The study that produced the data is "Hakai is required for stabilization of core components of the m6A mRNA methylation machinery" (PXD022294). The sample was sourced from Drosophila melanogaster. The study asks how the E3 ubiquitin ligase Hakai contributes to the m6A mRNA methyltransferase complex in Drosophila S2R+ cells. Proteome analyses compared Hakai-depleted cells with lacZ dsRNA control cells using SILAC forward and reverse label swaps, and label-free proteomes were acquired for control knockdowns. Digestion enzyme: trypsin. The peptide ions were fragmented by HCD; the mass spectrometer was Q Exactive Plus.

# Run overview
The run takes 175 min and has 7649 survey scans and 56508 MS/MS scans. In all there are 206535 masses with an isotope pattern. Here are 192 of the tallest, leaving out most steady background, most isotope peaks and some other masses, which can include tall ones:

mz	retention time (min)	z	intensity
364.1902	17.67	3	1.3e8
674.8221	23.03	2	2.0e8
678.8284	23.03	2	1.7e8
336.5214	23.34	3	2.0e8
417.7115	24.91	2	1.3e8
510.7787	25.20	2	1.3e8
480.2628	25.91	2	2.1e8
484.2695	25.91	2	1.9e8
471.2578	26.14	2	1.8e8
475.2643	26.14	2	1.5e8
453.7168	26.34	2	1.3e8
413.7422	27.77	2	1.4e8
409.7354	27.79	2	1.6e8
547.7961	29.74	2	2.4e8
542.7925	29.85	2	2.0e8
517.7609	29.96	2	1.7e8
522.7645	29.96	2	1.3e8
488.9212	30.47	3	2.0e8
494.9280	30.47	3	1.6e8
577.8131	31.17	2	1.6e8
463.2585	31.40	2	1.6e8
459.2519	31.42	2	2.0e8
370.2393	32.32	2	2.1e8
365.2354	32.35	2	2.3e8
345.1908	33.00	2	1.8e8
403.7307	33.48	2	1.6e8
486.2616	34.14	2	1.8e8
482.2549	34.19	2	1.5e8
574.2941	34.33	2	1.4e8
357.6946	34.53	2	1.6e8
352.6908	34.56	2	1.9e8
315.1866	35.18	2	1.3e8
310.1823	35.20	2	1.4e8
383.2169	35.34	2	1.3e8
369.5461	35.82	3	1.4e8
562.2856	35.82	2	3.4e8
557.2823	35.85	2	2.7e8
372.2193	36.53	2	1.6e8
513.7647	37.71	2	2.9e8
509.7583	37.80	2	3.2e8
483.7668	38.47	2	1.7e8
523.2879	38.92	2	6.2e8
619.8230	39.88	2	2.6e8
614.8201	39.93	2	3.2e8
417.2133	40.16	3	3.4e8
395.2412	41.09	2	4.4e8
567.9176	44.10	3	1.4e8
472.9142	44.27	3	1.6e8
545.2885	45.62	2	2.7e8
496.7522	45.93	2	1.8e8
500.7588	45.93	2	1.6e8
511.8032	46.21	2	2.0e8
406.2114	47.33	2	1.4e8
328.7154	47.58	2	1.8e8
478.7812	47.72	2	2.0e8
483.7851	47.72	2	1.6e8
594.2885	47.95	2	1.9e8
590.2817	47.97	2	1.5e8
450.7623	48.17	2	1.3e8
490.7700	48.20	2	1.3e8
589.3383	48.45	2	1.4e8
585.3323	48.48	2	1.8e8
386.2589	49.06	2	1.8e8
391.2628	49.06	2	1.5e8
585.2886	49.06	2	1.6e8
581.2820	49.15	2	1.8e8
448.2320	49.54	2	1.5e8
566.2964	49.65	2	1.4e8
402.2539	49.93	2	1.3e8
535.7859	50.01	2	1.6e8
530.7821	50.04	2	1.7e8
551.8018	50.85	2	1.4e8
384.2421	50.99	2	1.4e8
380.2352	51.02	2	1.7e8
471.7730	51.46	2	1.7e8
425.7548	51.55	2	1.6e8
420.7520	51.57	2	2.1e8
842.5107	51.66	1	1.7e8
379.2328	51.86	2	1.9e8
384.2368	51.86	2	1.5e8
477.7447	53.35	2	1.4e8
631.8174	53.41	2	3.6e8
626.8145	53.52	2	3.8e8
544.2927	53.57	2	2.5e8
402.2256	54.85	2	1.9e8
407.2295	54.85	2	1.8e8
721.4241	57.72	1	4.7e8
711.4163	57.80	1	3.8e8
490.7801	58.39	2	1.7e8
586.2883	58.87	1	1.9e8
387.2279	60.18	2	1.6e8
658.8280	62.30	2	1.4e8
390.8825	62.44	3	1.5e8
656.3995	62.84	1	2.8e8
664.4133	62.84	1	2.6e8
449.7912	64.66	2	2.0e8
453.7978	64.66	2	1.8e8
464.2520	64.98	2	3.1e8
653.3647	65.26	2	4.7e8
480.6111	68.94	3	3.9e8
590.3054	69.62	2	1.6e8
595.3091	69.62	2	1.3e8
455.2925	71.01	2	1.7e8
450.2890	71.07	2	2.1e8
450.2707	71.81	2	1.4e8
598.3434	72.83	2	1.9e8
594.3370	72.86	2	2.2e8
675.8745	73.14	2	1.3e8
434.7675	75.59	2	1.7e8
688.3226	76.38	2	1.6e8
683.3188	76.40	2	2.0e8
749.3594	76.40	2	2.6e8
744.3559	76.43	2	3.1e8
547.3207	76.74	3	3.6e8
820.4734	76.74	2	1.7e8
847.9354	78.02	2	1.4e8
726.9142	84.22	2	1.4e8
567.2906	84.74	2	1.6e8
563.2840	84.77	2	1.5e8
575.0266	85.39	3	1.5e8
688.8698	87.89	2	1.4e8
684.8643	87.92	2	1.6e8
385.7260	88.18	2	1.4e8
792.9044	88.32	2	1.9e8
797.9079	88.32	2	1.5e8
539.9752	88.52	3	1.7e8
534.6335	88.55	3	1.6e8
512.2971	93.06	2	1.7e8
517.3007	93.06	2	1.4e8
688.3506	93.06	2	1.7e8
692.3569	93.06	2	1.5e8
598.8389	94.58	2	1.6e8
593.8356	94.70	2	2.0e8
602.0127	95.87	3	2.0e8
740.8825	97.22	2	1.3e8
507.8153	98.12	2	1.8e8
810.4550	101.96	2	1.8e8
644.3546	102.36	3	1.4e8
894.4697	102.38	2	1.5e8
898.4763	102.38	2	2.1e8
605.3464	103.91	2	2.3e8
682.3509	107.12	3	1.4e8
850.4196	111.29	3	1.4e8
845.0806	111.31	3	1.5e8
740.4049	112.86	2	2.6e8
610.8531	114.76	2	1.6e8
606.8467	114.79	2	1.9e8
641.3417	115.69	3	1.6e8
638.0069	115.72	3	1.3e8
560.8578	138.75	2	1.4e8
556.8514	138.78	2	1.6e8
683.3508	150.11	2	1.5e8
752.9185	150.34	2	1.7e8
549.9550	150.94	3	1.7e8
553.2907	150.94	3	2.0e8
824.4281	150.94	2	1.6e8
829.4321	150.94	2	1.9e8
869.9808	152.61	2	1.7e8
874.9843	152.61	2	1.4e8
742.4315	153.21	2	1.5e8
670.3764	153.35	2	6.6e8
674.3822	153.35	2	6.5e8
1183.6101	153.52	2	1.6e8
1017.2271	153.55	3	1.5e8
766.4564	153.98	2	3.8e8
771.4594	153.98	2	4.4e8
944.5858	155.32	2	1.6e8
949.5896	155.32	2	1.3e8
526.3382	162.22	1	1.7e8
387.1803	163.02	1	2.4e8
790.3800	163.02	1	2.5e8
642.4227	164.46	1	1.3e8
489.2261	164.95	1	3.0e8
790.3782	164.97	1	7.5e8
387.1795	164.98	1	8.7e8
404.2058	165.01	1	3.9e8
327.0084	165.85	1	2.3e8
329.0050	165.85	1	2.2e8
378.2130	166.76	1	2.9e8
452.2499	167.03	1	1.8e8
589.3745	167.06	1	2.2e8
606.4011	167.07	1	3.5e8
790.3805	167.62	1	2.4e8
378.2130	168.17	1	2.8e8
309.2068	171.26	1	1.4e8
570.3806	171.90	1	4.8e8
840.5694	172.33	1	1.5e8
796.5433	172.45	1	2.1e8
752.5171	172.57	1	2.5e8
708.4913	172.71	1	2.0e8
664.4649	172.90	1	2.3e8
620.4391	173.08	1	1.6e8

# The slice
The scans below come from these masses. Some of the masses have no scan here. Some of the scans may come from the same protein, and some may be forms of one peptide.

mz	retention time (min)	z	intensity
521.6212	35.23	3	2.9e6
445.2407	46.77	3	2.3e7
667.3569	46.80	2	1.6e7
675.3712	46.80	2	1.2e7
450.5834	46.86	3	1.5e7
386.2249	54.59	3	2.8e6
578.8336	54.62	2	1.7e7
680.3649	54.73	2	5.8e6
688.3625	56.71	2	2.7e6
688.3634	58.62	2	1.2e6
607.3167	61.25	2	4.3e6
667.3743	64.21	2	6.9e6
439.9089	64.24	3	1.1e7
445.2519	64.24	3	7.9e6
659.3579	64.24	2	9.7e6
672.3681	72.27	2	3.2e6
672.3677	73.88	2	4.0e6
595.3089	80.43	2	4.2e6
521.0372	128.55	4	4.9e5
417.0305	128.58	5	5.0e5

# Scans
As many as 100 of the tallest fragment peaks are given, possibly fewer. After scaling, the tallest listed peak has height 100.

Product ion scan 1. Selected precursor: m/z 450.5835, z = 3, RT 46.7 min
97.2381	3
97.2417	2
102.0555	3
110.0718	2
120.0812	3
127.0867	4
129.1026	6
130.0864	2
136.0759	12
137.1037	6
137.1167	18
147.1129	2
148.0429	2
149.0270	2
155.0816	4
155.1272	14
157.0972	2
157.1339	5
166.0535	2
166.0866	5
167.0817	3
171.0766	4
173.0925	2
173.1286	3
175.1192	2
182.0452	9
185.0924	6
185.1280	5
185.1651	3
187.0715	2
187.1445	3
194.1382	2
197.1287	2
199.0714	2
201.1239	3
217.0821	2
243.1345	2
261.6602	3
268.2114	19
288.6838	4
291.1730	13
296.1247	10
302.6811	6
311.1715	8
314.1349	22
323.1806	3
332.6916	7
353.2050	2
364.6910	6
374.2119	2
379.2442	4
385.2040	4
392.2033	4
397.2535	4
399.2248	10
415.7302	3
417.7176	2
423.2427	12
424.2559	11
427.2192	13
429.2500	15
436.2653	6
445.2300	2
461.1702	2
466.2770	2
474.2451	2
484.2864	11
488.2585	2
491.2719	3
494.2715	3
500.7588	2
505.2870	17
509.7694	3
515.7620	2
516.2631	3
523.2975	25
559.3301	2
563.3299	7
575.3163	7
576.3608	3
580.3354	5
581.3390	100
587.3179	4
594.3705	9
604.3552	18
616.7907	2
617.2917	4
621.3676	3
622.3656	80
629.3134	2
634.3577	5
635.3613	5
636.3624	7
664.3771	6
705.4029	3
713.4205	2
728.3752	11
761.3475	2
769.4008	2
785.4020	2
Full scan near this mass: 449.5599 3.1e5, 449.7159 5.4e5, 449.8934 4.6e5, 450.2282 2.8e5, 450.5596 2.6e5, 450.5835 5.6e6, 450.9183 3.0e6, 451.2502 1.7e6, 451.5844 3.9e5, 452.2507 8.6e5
Assignment: K[Label:13C(6)15N(2)]GELSVM[Oxidation]PSEIK[Label:13C(6)15N(2)]
Conf.: confident, 99%
Competing matches: none
Fragment ions: imm. E (102.0555); y1-H2O (137.1167); y1 (155.1272); internal-PS-CO (157.0972); internal-PS-H2O (167.0817); internal-LS-CO (173.1286); internal-PS (185.0924); internal-GE (187.0715); b2 (194.1382); internal-SE-H2O (199.0714); internal-LS (201.1239); internal-SE (217.0821); internal-EL (243.1345); y2 (268.2114); y5^2+ (291.1730); internal-PSE-H2O (296.1247); b6-H2O^2+ (302.6811); internal-PSE (314.1349); b3 (323.1806); y6-CH4SO^2+ (332.6916); y6^2+ (364.6910); y3-H2O (379.2442); b7^2+ (385.2040); y3 (397.2535); internal-PSEI (427.2192); p-CH4SO^3+ (429.2500); b4 (436.2653); internal-M[Oxidation]PSE (461.1702); y4-H2O (466.2770); y4 (484.2864); b5-H2O (505.2870); b5 (523.2975); y5-H2O (563.3299); y5 (581.3390); a6 (594.3705); b6-H2O (604.3552); b6 (622.3656); y6-CH4SO (664.3771); b7-CH4SO (705.4029); y6 (728.3752); b7 (769.4008)

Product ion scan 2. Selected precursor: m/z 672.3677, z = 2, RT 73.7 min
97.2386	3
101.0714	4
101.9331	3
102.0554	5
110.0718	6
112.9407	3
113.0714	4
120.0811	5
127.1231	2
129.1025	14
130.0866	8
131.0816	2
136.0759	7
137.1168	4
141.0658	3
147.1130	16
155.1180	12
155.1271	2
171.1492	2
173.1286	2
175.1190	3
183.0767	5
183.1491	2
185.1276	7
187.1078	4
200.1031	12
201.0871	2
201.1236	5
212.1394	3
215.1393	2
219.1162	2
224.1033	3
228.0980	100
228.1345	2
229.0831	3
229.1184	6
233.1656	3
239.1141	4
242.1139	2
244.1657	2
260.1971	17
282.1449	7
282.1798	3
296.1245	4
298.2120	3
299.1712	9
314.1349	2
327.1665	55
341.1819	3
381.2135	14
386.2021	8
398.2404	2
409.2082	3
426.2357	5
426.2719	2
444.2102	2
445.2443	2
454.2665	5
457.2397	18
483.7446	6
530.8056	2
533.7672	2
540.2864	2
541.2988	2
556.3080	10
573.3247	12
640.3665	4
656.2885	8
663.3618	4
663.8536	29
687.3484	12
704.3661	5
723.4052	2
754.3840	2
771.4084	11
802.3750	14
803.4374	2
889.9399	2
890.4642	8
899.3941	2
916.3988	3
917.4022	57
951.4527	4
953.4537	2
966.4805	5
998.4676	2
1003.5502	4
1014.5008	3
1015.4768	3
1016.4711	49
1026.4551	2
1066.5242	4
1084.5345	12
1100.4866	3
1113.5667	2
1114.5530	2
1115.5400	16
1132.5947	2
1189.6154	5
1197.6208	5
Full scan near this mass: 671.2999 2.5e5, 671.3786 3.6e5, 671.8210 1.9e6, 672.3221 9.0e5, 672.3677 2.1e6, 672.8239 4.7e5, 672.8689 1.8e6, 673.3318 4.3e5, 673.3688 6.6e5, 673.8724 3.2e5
Assignment: [Delta:H(2)C(2)]-KGELSVMPSEIK
Conf.: fairly confident, 85%
Competing matches: none
Fragment ions: imm. E (102.0554); a1 (127.1231); y1-H2O (129.1025); y1-NH3 (130.0866); y1 (147.1130); b1 (155.1180); b2 (212.1394); y2 (260.1971); internal-PSE-H2O (296.1245); internal-PSE (314.1349); b3 (341.1819); a4 (426.2719); b4 (454.2665); b10-H2O^2+ (533.7672); b5 (541.2988); y5 (573.3247); b6 (640.3665); p-H2O^2+ (663.3618); p-NH3^2+ (663.8536); y6 (704.3661); b7-NH3 (754.3840); b7 (771.4084); y7 (803.4374); y8 (890.4642); y9 (1003.5502); b10-H2O (1066.5242); b10 (1084.5345); y10 (1132.5947); y11 (1189.6154); b11 (1197.6208)

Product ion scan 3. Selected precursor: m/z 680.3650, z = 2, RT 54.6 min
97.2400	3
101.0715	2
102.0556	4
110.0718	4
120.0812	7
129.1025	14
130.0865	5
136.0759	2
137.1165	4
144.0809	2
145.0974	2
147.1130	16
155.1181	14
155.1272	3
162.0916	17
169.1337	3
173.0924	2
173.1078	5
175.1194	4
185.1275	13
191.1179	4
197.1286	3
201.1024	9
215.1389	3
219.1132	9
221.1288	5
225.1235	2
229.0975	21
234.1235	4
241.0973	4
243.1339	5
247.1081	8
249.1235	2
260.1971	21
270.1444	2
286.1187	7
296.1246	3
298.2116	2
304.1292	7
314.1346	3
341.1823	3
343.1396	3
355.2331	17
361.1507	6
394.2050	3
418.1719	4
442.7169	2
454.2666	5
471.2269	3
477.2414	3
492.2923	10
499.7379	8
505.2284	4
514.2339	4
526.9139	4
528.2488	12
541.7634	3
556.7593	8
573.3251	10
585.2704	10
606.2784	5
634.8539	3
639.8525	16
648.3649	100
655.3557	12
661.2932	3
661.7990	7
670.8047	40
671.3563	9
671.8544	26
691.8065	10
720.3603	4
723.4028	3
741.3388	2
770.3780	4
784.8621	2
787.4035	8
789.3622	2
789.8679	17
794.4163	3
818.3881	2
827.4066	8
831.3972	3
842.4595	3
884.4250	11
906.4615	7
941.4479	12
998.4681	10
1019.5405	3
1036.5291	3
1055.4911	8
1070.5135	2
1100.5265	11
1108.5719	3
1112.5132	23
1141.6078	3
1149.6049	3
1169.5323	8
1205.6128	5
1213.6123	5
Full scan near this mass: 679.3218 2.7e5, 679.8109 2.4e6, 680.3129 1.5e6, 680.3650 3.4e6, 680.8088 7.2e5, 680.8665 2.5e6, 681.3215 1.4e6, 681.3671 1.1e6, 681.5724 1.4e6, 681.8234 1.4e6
Compared with scan 2, this peptide measures about 15.99 Da heavier. Recurring here: scan 2's b1, b3, b4, y1, y2 and y5. Shifted by that mass: scan 2's b7 to 787.4035, b10 to 1100.5265, b11 to 1213.6123, y6 to 720.3603, y8 to 906.4615.
Assignment: [Delta:H(2)C(2)]-KGELSVM[Oxidation]PSEIK
Conf.: fairly confident, 85%
Competing matches: none
Fragment ions: imm. E (102.0556); y1-H2O (129.1025); y1-NH3 (130.0865); y1 (147.1130); b1 (155.1181); y2 (260.1971); internal-PSE-H2O (296.1246); internal-PSE (314.1346); b3 (341.1823); b7^2+ (394.2050); b4 (454.2666); b9-H2O^2+ (477.2414); b10-H2O^2+ (541.7634); y5 (573.3251); p-CH4SO^2+ (648.3649); p-H2O^2+ (671.3563); p-NH3^2+ (671.8544); y6 (720.3603); b7-CH4SO (723.4028); b7-NH3 (770.3780); b7 (787.4035); y8-CH4SO (842.4595); y8 (906.4615); y9 (1019.5405); b10-CH4SO (1036.5291); b10 (1100.5265); y11-CH4SO (1141.6078); y11 (1205.6128); b11 (1213.6123)

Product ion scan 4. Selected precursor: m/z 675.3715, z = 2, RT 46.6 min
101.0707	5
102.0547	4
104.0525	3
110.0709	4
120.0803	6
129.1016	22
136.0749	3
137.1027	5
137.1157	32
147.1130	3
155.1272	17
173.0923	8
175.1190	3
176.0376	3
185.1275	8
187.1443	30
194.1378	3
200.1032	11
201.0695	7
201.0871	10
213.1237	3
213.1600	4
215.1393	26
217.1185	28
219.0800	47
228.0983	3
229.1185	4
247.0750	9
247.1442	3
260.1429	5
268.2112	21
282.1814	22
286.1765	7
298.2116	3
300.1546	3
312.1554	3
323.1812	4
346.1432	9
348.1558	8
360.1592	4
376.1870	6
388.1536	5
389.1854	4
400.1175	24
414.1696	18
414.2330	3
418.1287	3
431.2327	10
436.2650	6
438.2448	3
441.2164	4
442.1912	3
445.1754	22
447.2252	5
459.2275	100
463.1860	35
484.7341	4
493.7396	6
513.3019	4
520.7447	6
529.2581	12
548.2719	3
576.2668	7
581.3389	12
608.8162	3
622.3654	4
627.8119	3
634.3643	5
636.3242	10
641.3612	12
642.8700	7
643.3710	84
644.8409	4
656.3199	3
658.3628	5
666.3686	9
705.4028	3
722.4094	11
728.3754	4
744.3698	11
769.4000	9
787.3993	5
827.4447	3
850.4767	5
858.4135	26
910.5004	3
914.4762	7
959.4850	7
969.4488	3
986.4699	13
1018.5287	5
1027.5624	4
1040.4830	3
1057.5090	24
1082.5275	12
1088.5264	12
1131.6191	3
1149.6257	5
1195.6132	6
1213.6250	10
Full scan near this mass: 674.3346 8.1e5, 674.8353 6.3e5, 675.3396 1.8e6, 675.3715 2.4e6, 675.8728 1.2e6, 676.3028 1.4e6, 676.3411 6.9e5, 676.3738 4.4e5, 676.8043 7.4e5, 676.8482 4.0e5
Same neutral mass as scan 1, in a different charge state and at about the same time. Shared peaks include that scan's b3, b4, b6, b7, y1, y2, y5 and y6.
Assignment: K[Label:13C(6)15N(2)]GELSVM[Oxidation]PSEIK[Label:13C(6)15N(2)]
Conf.: fairly confident, 90%
Competing matches: none
Fragment ions: imm. E (102.0547); imm. M (104.0525); y1-H2O (137.1157); y1 (155.1272); b2 (194.1378); y2 (268.2112); b3 (323.1812); b4 (436.2650); y5 (581.3389); b6 (622.3654); p-CH4SO^2+ (643.3710); p-H2O^2+ (666.3686); b7-CH4SO (705.4028); y6 (728.3754); b7 (769.4000); y7 (827.4447); y8-CH4SO (850.4767); y8 (914.4762); b10-CH4SO (1018.5287); y9 (1027.5624); b10 (1082.5275); b11-CH4SO (1131.6191); y11-CH4SO (1149.6257); b11 (1195.6132); y11 (1213.6250)

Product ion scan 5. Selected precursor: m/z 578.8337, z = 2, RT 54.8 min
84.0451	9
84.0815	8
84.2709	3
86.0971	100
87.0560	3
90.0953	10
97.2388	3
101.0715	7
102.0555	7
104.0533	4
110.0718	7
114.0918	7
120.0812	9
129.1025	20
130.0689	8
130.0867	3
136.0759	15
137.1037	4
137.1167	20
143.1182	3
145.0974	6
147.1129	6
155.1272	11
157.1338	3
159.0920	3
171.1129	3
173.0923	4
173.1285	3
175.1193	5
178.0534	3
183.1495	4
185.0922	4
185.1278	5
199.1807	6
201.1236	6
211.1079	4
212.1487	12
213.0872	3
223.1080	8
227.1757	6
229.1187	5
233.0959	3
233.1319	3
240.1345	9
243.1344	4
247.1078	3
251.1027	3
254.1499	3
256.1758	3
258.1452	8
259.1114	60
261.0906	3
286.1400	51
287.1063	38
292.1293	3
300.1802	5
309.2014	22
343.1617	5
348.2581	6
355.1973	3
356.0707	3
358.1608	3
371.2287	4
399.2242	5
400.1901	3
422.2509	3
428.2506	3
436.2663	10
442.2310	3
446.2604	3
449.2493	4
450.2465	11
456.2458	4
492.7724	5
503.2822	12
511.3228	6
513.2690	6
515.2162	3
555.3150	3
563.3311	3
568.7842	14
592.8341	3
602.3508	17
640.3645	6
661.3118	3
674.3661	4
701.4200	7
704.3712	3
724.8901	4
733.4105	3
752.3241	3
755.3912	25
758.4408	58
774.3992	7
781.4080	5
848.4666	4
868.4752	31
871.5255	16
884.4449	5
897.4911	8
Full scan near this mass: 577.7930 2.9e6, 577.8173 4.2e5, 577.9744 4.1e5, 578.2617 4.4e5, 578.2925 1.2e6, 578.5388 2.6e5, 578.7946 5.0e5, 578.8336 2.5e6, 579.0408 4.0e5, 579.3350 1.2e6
Assignment: GDIIGVVGHPGK[Label:13C(6)15N(2)]
Conf.: confident, 99%
Competing matches: none
Fragment ions: imm. L/I (86.0971); imm. H (110.0718); y1-H2O (137.1167); y1 (155.1272); y2 (212.1487); a3 (258.1452); b3 (286.1400); y3 (309.2014); a4 (371.2287); b4 (399.2242); y4-H2O (428.2506); y9^2+ (436.2663); y4 (446.2604); b5 (456.2458); b11-H2O^2+ (492.7724); y5 (503.2822); b6 (555.3150); y6 (602.3508); y7 (701.4200); y8 (758.4408); b9 (848.4666); y9 (871.5255)

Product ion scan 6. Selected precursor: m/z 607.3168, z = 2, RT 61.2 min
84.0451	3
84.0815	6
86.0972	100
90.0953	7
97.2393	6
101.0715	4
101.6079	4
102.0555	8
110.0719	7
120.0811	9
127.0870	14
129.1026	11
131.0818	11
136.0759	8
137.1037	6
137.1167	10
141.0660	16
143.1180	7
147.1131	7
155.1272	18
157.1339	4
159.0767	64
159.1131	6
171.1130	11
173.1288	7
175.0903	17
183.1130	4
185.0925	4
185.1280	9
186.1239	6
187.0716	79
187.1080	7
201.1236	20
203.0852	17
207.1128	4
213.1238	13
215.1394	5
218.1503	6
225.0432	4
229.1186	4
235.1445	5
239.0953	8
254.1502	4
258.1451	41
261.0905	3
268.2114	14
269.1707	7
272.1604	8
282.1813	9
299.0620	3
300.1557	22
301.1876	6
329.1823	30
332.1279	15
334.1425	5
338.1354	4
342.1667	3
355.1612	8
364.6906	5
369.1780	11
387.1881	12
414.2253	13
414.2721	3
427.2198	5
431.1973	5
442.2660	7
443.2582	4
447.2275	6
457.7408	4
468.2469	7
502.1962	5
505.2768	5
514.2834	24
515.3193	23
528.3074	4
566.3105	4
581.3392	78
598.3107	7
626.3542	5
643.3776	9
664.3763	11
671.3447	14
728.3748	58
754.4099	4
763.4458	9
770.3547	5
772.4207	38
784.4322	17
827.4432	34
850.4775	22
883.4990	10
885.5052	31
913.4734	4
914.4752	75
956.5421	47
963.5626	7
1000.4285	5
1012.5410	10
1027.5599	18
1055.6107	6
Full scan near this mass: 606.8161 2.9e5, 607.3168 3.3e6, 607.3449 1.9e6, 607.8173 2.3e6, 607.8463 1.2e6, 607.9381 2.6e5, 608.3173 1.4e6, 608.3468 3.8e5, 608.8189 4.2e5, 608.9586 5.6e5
Relative to scan 4, this peptide measures about 136.11 Da lighter. The peaks in common include scan 4's y1, y2, y5, y6, y7, y8 and y9. Moved by the same mass: scan 4's b3 to 187.0716 (b2 here), b4 to 300.1557 (b3 here).
Assignment: GELSVM[Oxidation]PSEIK[Label:13C(6)15N(2)]
Conf.: confident, 99%
Competing matches: none
Fragment ions: imm. E-H2O (84.0451); imm. L/I (86.0972); imm. E (102.0555); y1-H2O (137.1167); y1 (155.1272); a2 (159.0767); internal-SV-CO (159.1131); internal-LS-CO (173.1288); internal-LS-H2O (183.1130); internal-PS (185.0925); b2 (187.0716); internal-SV (187.1080); internal-LS (201.1236); y2 (268.2114); a3 (272.1604); b3 (300.1557); internal-M[Oxidation]PS (332.1279); internal-SVM[Oxidation] (334.1425); y6^2+ (364.6906); b4-H2O (369.1780); b4 (387.1881); y7^2+ (414.2253); internal-PSEI (427.2198); internal-SVM[Oxidation]P (431.1973); internal-LSVM[Oxidation] (447.2275); y8^2+ (457.7408); b5-H2O (468.2469); y9-H2O^2+ (505.2768); y9^2+ (514.2834); y5 (581.3392); p-H2O^2+ (598.3107); y6-CH4SO (664.3763); y6 (728.3748); y7-CH4SO (763.4458); y7 (827.4432); y8-CH4SO (850.4775); y8 (914.4752); y9-CH4SO (963.5626); y9 (1027.5599)

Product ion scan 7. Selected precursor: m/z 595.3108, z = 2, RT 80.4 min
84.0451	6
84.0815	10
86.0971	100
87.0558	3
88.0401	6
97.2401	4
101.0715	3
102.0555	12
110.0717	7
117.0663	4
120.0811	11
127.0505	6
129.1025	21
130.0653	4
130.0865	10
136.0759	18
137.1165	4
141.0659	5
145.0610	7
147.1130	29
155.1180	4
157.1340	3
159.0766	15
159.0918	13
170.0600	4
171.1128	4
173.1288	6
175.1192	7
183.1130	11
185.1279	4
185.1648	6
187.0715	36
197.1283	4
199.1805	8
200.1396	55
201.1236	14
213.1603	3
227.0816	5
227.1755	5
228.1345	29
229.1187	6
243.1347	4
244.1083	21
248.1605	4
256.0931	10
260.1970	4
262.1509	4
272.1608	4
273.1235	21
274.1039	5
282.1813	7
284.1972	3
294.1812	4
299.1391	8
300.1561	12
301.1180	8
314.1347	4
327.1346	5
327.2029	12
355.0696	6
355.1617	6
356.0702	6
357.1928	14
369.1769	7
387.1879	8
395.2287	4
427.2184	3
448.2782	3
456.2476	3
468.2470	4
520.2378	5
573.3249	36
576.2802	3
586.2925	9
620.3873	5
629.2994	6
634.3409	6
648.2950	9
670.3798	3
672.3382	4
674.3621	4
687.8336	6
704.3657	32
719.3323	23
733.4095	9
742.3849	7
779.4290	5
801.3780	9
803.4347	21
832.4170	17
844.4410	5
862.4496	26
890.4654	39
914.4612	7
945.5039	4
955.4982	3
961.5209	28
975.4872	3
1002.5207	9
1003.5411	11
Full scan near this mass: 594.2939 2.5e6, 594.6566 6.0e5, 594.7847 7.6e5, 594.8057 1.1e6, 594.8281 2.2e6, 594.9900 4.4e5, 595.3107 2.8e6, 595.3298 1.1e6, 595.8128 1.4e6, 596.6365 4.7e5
Against scan 6, this peptide measures about 24.01 Da lighter. Recurring here: that scan's b2, b3 and b4. Shifted by that mass: scan 6's y6 to 704.3657, y7 to 803.4347, y8 to 890.4654, y9 to 1003.5411.
Assignment: GELSVMPSEIK
Conf.: confident, 99%
Competing matches: none
Fragment ions: imm. E-H2O (84.0451); imm. K-NH3 (84.0815); imm. L/I (86.0971); imm. E (102.0555); y1-H2O (129.1025); y1-NH3 (130.0865); y1 (147.1130); a2 (159.0766); b2 (187.0715); y2 (260.1970); a3 (272.1608); b3 (300.1561); internal-PSE (314.1347); b4-H2O (369.1769); b4 (387.1879); internal-PSEI (427.2184); b5-H2O (468.2470); y5 (573.3249); y6 (704.3657); b8 (801.3780); y7 (803.4347); y8 (890.4654); y9 (1003.5411)

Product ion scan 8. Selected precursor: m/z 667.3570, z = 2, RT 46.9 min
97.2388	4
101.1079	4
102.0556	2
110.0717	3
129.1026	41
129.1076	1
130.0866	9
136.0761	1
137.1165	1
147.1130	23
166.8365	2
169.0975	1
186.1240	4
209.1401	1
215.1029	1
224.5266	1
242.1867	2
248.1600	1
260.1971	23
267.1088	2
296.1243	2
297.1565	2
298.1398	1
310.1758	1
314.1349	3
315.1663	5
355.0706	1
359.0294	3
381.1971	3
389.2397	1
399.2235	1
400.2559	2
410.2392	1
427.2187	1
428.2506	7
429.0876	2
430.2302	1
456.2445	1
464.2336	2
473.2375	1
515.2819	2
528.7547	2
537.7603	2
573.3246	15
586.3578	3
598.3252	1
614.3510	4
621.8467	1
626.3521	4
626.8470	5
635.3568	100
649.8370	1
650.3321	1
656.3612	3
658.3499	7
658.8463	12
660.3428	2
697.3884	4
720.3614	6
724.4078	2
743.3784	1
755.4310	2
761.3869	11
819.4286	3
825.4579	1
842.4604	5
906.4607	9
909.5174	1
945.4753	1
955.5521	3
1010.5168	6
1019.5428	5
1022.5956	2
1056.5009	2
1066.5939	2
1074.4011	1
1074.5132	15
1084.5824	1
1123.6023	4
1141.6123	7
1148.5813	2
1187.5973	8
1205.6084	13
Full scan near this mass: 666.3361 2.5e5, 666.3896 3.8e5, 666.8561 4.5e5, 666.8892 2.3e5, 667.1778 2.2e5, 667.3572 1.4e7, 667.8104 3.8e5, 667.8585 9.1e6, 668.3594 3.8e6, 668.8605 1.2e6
Against scan 3, the neutral mass is about 26.02 Da lighter. The peaks in common include scan 3's y1, y2, y5, y6, y8, y9 and y11. Moved by the same mass, divided by the ion's charge: scan 3's b3 to 315.1663, b4 to 428.2506, b7 to 761.3869, b7^2+ to 381.1971, b10 to 1074.5132.
Assignment: KGELSVM[Oxidation]PSEIK
Conf.: confident, 99%
Competing matches: none
Fragment ions: a1 (101.1079); imm. E (102.0556); y1-H2O (129.1026); y1-NH3 (130.0866); y1 (147.1130); b2-NH3 (169.0975); b2 (186.1240); y2-H2O (242.1867); y2 (260.1971); internal-PSE-H2O (296.1243); b3-H2O (297.1565); b3-NH3 (298.1398); internal-PSE (314.1349); b3 (315.1663); b7^2+ (381.1971); y3 (389.2397); a4 (400.2559); b4-H2O (410.2392); internal-PSEI (427.2187); b4 (428.2506); b9-H2O^2+ (464.2336); b9^2+ (473.2375); b5 (515.2819); b10-H2O^2+ (528.7547); b10^2+ (537.7603); y5 (573.3246); a6 (586.3578); b6 (614.3510); p-CH4SO^2+ (635.3568); y6-CH4SO (656.3612); p-H2O^2+ (658.3499); p-NH3^2+ (658.8463); b7-CH4SO (697.3884); y6 (720.3614); b7-H2O (743.3784); y7-CH4SO (755.4310); b7 (761.3869); y7 (819.4286); y8-CH4SO (842.4604); y8 (906.4607); b9 (945.4753); y9-CH4SO (955.5521); b10-CH4SO (1010.5168); y9 (1019.5428); b10-H2O (1056.5009); b10 (1074.5132); y10-CH4SO (1084.5824); b11-CH4SO (1123.6023); y11-CH4SO (1141.6123); y10 (1148.5813); b11 (1187.5973); y11 (1205.6084)

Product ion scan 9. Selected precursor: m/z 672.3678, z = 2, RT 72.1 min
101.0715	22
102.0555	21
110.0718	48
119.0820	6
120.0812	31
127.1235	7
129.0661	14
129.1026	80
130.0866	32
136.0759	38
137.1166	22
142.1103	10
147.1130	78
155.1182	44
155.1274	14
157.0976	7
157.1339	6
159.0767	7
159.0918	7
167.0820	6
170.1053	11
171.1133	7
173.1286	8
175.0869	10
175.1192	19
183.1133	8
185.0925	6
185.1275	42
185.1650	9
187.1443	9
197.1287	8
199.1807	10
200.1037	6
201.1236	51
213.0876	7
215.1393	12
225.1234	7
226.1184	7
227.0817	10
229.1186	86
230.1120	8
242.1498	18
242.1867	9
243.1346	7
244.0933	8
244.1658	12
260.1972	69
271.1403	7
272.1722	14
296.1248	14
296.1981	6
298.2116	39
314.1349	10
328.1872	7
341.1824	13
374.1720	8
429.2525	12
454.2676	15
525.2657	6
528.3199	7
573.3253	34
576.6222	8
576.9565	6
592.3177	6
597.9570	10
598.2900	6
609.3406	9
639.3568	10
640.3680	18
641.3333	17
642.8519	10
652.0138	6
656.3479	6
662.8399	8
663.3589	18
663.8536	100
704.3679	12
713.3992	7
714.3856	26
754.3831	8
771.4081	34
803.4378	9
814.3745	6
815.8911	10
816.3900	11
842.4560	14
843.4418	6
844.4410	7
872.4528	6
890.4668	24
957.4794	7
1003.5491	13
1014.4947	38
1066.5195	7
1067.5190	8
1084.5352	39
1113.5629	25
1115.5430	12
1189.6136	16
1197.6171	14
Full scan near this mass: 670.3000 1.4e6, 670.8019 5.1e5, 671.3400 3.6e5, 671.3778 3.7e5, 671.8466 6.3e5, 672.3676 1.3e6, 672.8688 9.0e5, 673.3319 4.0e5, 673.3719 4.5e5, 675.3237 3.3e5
The same precursor as scan 2, but 2 min earlier. The peaks in common include that scan's y1, y2, y5, y6, y7, y8, y9 and y11.
Assignment: [Delta:H(2)C(2)]-KGELSVMPSEIK
Conf.: fairly confident, 90%
Competing matches: none
Fragment ions: imm. E (102.0555); a1 (127.1235); y1-H2O (129.1026); y1-NH3 (130.0866); y1 (147.1130); b1 (155.1182); y2-H2O (242.1867); y2 (260.1972); internal-PSE-H2O (296.1248); internal-PSE (314.1349); b3 (341.1824); b4 (454.2676); y5 (573.3253); b6 (640.3680); p-H2O^2+ (663.3589); p-NH3^2+ (663.8536); y6 (704.3679); b7-NH3 (754.3831); b7 (771.4081); y7 (803.4378); y8-H2O (872.4528); y8 (890.4668); y9 (1003.5491); b10-H2O (1066.5195); b10-NH3 (1067.5190); b10 (1084.5352); y11 (1189.6136); b11 (1197.6171)

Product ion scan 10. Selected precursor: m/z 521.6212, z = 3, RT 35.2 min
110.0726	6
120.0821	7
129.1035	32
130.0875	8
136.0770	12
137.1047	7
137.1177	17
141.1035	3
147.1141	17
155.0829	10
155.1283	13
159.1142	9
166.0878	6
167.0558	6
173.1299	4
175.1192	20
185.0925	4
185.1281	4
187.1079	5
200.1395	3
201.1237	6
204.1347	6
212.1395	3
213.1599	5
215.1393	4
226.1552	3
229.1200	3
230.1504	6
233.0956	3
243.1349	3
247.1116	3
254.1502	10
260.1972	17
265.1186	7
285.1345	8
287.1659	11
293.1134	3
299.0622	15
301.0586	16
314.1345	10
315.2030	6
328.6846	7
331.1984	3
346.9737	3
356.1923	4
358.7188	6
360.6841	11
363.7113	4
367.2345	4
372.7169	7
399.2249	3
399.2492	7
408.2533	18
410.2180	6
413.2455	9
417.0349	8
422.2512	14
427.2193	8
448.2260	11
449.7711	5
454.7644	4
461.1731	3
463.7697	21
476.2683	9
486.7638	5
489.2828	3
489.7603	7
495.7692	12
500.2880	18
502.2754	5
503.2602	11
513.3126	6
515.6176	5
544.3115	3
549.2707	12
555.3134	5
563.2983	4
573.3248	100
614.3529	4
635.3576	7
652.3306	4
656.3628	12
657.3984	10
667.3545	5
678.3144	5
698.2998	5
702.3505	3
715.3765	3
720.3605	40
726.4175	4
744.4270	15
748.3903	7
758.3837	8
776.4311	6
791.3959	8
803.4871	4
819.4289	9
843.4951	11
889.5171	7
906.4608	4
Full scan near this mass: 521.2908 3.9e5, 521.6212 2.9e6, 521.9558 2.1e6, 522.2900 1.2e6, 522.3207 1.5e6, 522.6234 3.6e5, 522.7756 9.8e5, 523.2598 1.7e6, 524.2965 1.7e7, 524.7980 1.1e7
Compared with scan 8, this peptide measures about 229.14 Da heavier. The peaks in common include scan 8's y1, y2, y5, y6, y7 and y8. Shifted by that mass, divided by the ion's charge: that scan's b3 to 544.3115 (b5 here), b4 to 657.3984 (b6 here), b5 to 744.4270 (b7 here), b6 to 843.4951 (b8 here), b7^2+ to 495.7692 (b9^2+ here).
Assignment: TKKGELSVM[Oxidation]PSEIK
Conf.: confident, 99%
Competing matches: none
Fragment ions: y1-H2O (129.1035); y1-NH3 (130.0875); y1 (147.1141); b2-H2O (212.1395); b2 (230.1504); y2 (260.1972); y5^2+ (287.1659); internal-PSE (314.1345); y6-CH4SO^2+ (328.6846); y6^2+ (360.6841); b7-H2O^2+ (363.7113); b7^2+ (372.7169); y7^2+ (410.2180); b8-H2O^2+ (413.2455); b8^2+ (422.2512); internal-PSEI (427.2193); internal-M[Oxidation]PSE (461.1731); y4 (476.2683); b9-H2O^2+ (486.7638); b9^2+ (495.7692); p-CH4SO^3+ (500.2880); p-H2O^3+ (515.6176); b5 (544.3115); y5-H2O (555.3134); y5 (573.3248); y12-CH4SO^2+ (635.3576); b12^2+ (652.3306); y6-CH4SO (656.3628); b6 (657.3984); y12^2+ (667.3545); y6-H2O (702.3505); y6 (720.3605); b7-H2O (726.4175); b7 (744.4270); y7 (819.4289); b8 (843.4951); y8 (906.4608)

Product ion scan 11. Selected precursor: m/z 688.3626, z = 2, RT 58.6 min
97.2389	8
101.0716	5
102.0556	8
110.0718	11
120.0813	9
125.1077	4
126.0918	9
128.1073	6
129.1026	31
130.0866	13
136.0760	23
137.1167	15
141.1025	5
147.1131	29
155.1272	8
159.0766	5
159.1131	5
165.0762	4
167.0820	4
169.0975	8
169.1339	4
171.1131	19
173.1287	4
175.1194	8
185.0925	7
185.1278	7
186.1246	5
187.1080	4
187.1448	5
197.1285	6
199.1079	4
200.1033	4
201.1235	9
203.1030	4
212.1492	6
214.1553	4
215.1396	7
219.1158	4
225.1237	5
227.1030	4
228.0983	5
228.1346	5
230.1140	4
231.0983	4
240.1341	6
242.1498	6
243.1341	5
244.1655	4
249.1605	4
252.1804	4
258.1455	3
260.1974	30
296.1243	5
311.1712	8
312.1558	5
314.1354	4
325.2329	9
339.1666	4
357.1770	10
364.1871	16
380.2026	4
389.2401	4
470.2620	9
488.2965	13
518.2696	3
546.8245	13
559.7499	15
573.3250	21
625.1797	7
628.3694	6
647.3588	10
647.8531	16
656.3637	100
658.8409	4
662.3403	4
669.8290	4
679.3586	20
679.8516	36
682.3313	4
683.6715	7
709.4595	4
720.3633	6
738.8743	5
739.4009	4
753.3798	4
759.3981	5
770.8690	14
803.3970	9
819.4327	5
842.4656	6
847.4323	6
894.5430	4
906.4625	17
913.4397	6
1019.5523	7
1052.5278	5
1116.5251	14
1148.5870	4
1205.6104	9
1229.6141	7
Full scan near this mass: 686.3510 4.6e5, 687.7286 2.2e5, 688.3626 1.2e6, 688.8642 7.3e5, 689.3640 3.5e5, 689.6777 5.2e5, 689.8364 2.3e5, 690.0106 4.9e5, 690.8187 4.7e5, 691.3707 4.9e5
Relative to scan 8, this peptide measures about 42.01 Da heavier. Recurring here: scan 8's y3, y5, y6, y7, y8, y9, y10 and y11. Shifted by that mass: that scan's b2 to 228.1346, b3 to 357.1770, b4 to 470.2620, b6 to 656.3637, b7 to 803.3970.
Assignment: [Acetyl]-KGELSVM[Oxidation]PSEIK
Conf.: fairly confident, 90%
Competing matches: none
Fragment ions: imm. E (102.0556); y1-H2O (129.1026); y1-NH3 (130.0866); y1 (147.1131); internal-SV-CO (159.1131); internal-PS-H2O (167.0820); internal-SV-H2O (169.0975); b1 (171.1131); internal-LS-CO (173.1287); internal-PS (185.0925); internal-SV (187.1080); internal-LS (201.1235); internal-EL-CO (215.1396); internal-EL-H2O (225.1237); b2 (228.1346); internal-EL (243.1341); y2 (260.1974); internal-PSE-H2O (296.1243); internal-PSE (314.1354); b3-H2O (339.1666); b3 (357.1770); y3 (389.2401); b4 (470.2620); y5 (573.3250); a6 (628.3694); b6 (656.3637); p-H2O^2+ (679.3586); p-NH3^2+ (679.8516); y6 (720.3633); b7-CH4SO (739.4009); b7 (803.3970); y7 (819.4327); y8-CH4SO (842.4656); y8 (906.4625); y9 (1019.5523); b10-CH4SO (1052.5278); b10 (1116.5251); y10 (1148.5870); y11 (1205.6104); b11 (1229.6141)

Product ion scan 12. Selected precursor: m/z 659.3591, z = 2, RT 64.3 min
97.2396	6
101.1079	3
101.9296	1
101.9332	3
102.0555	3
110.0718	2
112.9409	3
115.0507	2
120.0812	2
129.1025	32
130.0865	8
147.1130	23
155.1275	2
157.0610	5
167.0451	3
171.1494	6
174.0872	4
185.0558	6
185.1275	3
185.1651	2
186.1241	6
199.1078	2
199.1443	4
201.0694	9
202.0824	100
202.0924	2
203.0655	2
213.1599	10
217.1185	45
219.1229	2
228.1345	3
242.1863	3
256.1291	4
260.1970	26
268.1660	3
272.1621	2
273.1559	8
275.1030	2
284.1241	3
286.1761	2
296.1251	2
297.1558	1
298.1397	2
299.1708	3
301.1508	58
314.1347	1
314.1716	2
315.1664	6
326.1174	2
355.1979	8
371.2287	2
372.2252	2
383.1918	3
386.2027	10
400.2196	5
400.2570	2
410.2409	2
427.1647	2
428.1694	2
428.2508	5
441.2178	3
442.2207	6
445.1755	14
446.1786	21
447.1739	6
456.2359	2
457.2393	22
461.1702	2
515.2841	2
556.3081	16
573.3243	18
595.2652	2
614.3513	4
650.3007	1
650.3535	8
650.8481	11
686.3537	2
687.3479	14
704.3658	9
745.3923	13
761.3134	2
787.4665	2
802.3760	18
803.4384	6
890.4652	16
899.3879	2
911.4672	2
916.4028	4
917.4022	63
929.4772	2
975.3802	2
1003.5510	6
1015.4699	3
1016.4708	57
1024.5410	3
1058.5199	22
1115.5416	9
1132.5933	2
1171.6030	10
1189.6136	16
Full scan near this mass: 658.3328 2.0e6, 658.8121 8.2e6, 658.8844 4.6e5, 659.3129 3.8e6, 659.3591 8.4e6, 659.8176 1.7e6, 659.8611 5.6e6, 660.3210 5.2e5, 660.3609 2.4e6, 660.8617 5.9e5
Against scan 8, the neutral mass is about 16.00 Da lighter. The peaks in common include that scan's b2, b3, b4, b5, b6, y1, y2 and y5. Shifted by that mass: scan 8's b7 to 745.3923, b9 to 929.4772, b10 to 1058.5199, b11 to 1171.6030, y6 to 704.3658.
Assignment: KGELSVMPSEIK
Conf.: confident, 99%
Competing matches: none
Fragment ions: a1 (101.1079); imm. E (102.0555); y1-H2O (129.1025); y1-NH3 (130.0865); y1 (147.1130); b2 (186.1241); y2-H2O (242.1863); y2 (260.1970); internal-PSE-H2O (296.1251); b3-H2O (297.1558); b3-NH3 (298.1397); internal-PSE (314.1347); b3 (315.1664); y3-H2O (371.2287); a4 (400.2570); b4-H2O (410.2409); b4 (428.2508); internal-MPSE (445.1755); b9-H2O^2+ (456.2359); b5 (515.2841); y5 (573.3243); b6 (614.3513); p-H2O^2+ (650.3535); p-NH3^2+ (650.8481); y6-H2O (686.3537); y6 (704.3658); b7 (745.3923); y7 (803.4384); y8 (890.4652); b9-H2O (911.4672); b9 (929.4772); y9 (1003.5510); b10 (1058.5199); y10 (1132.5933); b11 (1171.6030); y11 (1189.6136)

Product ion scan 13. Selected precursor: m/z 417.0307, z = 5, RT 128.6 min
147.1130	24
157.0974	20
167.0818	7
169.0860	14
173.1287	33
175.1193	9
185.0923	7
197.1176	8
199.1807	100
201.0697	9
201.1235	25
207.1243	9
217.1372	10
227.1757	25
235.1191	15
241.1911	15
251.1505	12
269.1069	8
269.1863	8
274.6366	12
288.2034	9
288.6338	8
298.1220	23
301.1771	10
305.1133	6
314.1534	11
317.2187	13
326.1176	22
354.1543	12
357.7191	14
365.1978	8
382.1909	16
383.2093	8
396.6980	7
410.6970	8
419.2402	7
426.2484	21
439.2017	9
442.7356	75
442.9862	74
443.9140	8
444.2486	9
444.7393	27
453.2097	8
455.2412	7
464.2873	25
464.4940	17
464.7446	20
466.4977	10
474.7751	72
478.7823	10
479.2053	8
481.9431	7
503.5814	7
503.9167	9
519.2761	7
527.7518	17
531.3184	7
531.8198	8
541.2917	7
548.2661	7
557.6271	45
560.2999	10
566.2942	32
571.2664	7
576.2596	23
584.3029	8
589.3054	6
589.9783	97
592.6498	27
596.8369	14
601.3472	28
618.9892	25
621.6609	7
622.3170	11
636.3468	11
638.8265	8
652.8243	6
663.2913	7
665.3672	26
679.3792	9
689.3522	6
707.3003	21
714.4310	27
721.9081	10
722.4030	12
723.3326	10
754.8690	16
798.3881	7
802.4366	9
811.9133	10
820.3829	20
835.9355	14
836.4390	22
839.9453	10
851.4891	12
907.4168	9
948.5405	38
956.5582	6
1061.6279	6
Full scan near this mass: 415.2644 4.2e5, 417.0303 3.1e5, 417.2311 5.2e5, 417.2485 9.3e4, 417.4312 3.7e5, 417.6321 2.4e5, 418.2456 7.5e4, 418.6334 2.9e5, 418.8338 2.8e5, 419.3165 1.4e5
Assignment: LLSPC[Nethylmaleimide]LHMLPHLHFGLK
Conf.: confident, 99%
Competing matches: none
Fragment ions: y1 (147.1130); internal-SP-CO (157.0974); internal-SP-H2O (167.0818); internal-LS-CO (173.1287); internal-SP (185.0923); a2 (199.1807); internal-LS (201.1235); internal-PH-CO (207.1243); b2 (227.1757); internal-PH (235.1191); internal-LH (251.1505); internal-HM (269.1069); internal-PC[Nethylmaleimide]-CO (298.1220); y5^2+ (301.1771); y3 (317.2187); internal-PC[Nethylmaleimide] (326.1176); y6^2+ (357.7191); internal-LHM (382.1909); y7^2+ (426.2484); internal-PC[Nethylmaleimide]L (439.2017); y11^3+ (443.9140); y11^3+ 13C (444.2486); internal-LHFG (455.2412); y4 (464.2873); y8^2+ (474.7751); internal-C[Nethylmaleimide]LH (479.2053); y9^2+ (531.3184); y9^2+ 13C (531.8198); y13^3+ (557.6271); internal-PC[Nethylmaleimide]LH (576.2596); y14^3+ (589.9783); y10^2+ (596.8369); y5 (601.3472); y15^3+ (618.9892); y11^2+ (665.3672); internal-PHLHFG (689.3522); internal-PC[Nethylmaleimide]LHM (707.3003); y6 (714.4310); y12^2+ (721.9081); internal-PC[Nethylmaleimide]LHML (820.3829); y13^2+ (835.9355); y13^2+ 13C (836.4390); y7 (851.4891); y8 (948.5405); y9 (1061.6279)

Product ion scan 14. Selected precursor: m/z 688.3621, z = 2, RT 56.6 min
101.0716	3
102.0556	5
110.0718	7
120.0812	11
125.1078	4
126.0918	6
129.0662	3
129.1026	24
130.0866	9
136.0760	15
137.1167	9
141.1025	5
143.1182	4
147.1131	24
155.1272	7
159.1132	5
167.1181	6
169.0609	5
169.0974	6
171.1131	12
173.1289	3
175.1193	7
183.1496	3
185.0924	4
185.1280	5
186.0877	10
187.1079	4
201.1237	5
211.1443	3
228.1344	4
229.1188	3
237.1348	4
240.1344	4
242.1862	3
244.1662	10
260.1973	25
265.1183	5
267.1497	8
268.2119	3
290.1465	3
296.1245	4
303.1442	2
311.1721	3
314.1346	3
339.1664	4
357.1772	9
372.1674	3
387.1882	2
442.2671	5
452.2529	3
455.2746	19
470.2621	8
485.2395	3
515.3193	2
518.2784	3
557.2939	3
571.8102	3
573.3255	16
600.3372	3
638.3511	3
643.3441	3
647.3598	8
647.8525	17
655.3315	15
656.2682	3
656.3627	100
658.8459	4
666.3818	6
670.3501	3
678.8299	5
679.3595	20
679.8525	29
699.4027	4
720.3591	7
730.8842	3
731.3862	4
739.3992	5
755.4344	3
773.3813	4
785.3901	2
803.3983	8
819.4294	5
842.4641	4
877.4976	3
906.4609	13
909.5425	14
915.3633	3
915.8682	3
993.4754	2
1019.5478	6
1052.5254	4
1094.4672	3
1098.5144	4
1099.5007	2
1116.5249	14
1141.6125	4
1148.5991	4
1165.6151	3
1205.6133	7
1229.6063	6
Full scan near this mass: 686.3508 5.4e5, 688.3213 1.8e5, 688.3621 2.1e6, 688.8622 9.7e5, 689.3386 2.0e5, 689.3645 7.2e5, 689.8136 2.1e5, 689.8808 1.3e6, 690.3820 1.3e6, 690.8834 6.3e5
Same precursor as scan 11, but 2 min earlier. The peaks in common include that scan's y2, y5, y6, y7, y8, y9, y10 and y11.
Assignment: [Acetyl]-KGELSVM[Oxidation]PSEIK
Conf.: fairly confident, 90%
Competing matches: none
Fragment ions: imm. E (102.0556); y1-H2O (129.1026); y1-NH3 (130.0866); a1 (143.1182); y1 (147.1131); internal-SV-CO (159.1132); internal-SV-H2O (169.0974); b1 (171.1131); internal-LS-CO (173.1289); internal-PS (185.0924); internal-SV (187.1079); internal-LS (201.1237); b2 (228.1344); y2-H2O (242.1862); y2 (260.1973); internal-PSE-H2O (296.1245); internal-PSE (314.1346); b3-H2O (339.1664); b3 (357.1772); internal-GELS (387.1882); a4 (442.2671); b4-H2O (452.2529); b4 (470.2621); b9-H2O^2+ (485.2395); b5 (557.2939); y5 (573.3255); b6-H2O (638.3511); b6 (656.3627); p-H2O^2+ (679.3595); p-NH3^2+ (679.8525); y6 (720.3591); b7-CH4SO (739.3992); y7-CH4SO (755.4344); b7-H2O (785.3901); b7 (803.3983); y7 (819.4294); y8-CH4SO (842.4641); y8 (906.4609); y9 (1019.5478); b10-CH4SO (1052.5254); b10-H2O (1098.5144); b10-NH3 (1099.5007); b10 (1116.5249); y11-CH4SO (1141.6125); y10 (1148.5991); b11-CH4SO (1165.6151); y11 (1205.6133); b11 (1229.6063)

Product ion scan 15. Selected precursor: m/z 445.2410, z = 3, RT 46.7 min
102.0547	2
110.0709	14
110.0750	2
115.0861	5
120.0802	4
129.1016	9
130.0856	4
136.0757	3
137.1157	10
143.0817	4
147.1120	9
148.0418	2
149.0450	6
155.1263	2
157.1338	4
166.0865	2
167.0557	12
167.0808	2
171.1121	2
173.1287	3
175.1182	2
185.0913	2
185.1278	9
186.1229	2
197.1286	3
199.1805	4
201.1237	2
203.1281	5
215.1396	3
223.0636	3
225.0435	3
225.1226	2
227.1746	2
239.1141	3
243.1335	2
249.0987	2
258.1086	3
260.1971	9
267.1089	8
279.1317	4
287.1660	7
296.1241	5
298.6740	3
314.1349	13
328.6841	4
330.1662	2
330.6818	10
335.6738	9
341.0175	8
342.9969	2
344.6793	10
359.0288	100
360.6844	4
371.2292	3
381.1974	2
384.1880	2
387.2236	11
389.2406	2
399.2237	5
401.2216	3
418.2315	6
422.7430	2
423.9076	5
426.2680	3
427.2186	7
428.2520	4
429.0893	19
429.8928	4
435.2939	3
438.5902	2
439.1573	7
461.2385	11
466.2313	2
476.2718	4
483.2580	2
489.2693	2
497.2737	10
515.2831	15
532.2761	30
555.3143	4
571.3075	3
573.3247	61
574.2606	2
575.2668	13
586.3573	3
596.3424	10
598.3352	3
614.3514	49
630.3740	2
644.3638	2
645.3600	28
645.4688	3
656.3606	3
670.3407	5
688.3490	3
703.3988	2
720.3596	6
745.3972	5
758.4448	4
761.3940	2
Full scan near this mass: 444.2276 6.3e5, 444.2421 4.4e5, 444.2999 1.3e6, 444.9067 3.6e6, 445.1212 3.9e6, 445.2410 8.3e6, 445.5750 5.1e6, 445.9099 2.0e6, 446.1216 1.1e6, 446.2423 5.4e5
The same neutral mass as scan 8, in a different charge state and at about the same time. The peaks in common include scan 8's b6, b7, b7^2+, y1, y2, y3, y5 and y6.
Assignment: KGELSVM[Oxidation]PSEIK
Conf.: confident, 99%
Competing matches: none
Fragment ions: imm. E (102.0547); y1-H2O (129.1016); y1-NH3 (130.0856); y1 (147.1120); b2 (186.1229); y2 (260.1971); y5^2+ (287.1660); internal-PSE-H2O (296.1241); b6-H2O^2+ (298.6740); internal-PSE (314.1349); y6-CH4SO^2+ (328.6841); internal-ELS (330.1662); y6^2+ (360.6844); y3-H2O (371.2292); b7^2+ (381.1974); y3 (389.2406); p-CH4SO^3+ (423.9076); internal-PSEI (427.2186); b4 (428.2520); y4 (476.2718); b5-H2O (497.2737); b5 (515.2831); y5-H2O (555.3143); y5 (573.3247); a6 (586.3573); b6-H2O (596.3424); b6 (614.3514); y6-CH4SO (656.3606); y6 (720.3596); b7 (761.3940)

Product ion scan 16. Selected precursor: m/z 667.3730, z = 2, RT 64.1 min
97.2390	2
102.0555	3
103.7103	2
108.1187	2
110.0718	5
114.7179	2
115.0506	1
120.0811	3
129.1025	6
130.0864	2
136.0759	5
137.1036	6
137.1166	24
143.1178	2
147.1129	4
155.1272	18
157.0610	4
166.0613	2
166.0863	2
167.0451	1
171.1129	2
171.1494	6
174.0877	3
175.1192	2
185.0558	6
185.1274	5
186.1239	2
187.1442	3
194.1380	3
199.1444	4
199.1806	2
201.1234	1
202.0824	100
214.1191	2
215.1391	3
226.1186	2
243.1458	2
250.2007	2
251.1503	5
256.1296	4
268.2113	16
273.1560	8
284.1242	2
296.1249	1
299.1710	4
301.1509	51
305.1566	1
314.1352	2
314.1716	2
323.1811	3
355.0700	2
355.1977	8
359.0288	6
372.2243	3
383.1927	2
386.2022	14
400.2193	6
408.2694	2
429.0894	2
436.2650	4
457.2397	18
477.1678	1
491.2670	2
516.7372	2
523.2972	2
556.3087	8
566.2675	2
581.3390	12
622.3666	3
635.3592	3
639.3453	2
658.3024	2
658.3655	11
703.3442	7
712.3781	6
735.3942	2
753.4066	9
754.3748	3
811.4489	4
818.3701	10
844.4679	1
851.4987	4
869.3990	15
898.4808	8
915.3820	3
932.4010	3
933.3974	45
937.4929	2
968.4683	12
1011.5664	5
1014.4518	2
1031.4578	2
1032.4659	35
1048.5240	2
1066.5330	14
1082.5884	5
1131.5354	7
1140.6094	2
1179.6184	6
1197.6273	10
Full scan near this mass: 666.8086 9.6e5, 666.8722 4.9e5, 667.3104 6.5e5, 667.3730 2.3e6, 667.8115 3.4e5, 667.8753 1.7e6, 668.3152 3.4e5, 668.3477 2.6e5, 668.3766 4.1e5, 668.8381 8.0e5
Relative to scan 4, this peptide measures about 16.00 Da lighter. The peaks in common include that scan's b2, b3, b4, b6, y1, y2 and y5. Shifted by that mass: scan 4's b7 to 753.4066, b10 to 1066.5330, b11 to 1179.6184, y6 to 712.3781, y7 to 811.4489.
Assignment: K[Label:13C(6)15N(2)]GELSVMPSEIK[Label:13C(6)15N(2)]
Conf.: confident, 99%
Competing matches: none
Fragment ions: imm. E (102.0555); y1-H2O (137.1166); y1 (155.1272); b2 (194.1380); y2-H2O (250.2007); y2 (268.2113); internal-PSE-H2O (296.1249); internal-PSE (314.1352); b3 (323.1811); a4 (408.2694); b4 (436.2650); b5 (523.2972); y5 (581.3390); b6 (622.3666); p-H2O^2+ (658.3655); y6 (712.3781); b7-H2O (735.3942); b7 (753.4066); y7 (811.4489); y8 (898.4808); b9 (937.4929); y9 (1011.5664); b10-H2O (1048.5240); b10 (1066.5330); y10 (1140.6094); b11 (1179.6184); y11 (1197.6273)

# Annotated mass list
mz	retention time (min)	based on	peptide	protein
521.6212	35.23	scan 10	TKKGELSVM[Oxidation]PSEIK	LysRS
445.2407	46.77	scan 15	KGELSVM[Oxidation]PSEIK	LysRS
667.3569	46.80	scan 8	KGELSVM[Oxidation]PSEIK	LysRS
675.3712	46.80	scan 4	K[Label:13C(6)15N(2)]GELSVM[Oxidation]PSEIK[Label:13C(6)15N(2)]	LysRS
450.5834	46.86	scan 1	K[Label:13C(6)15N(2)]GELSVM[Oxidation]PSEIK[Label:13C(6)15N(2)]	LysRS
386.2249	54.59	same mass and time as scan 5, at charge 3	GDIIGVVGHPGK[Label:13C(6)15N(2)]	LysRS
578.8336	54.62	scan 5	GDIIGVVGHPGK[Label:13C(6)15N(2)]	LysRS
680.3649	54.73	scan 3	[Delta:H(2)C(2)]-KGELSVM[Oxidation]PSEIK	LysRS
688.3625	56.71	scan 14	[Acetyl]-KGELSVM[Oxidation]PSEIK	LysRS
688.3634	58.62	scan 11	[Acetyl]-KGELSVM[Oxidation]PSEIK	LysRS
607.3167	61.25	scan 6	GELSVM[Oxidation]PSEIK[Label:13C(6)15N(2)]	LysRS
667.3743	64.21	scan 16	K[Label:13C(6)15N(2)]GELSVMPSEIK[Label:13C(6)15N(2)]	LysRS
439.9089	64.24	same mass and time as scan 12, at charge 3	KGELSVMPSEIK	LysRS
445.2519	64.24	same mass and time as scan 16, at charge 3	K[Label:13C(6)15N(2)]GELSVMPSEIK[Label:13C(6)15N(2)]	LysRS
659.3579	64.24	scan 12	KGELSVMPSEIK	LysRS
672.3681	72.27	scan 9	[Delta:H(2)C(2)]-KGELSVMPSEIK	LysRS
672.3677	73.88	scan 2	[Delta:H(2)C(2)]-KGELSVMPSEIK	LysRS
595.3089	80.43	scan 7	GELSVMPSEIK	LysRS
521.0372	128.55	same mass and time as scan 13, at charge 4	LLSPC[Nethylmaleimide]LHMLPHLHFGLK	LysRS
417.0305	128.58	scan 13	LLSPC[Nethylmaleimide]LHMLPHLHFGLK	LysRS

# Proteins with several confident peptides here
- Scans 1, 2, 3, 4, 5, 6, 7, 8, 9, 10, 11, 12, 13, 14, 15 and 16: 5 peptides of Lysine--tRNA ligase (LysRS, Q8SXM8). These scans cover residues 162-204 of its 574 residues.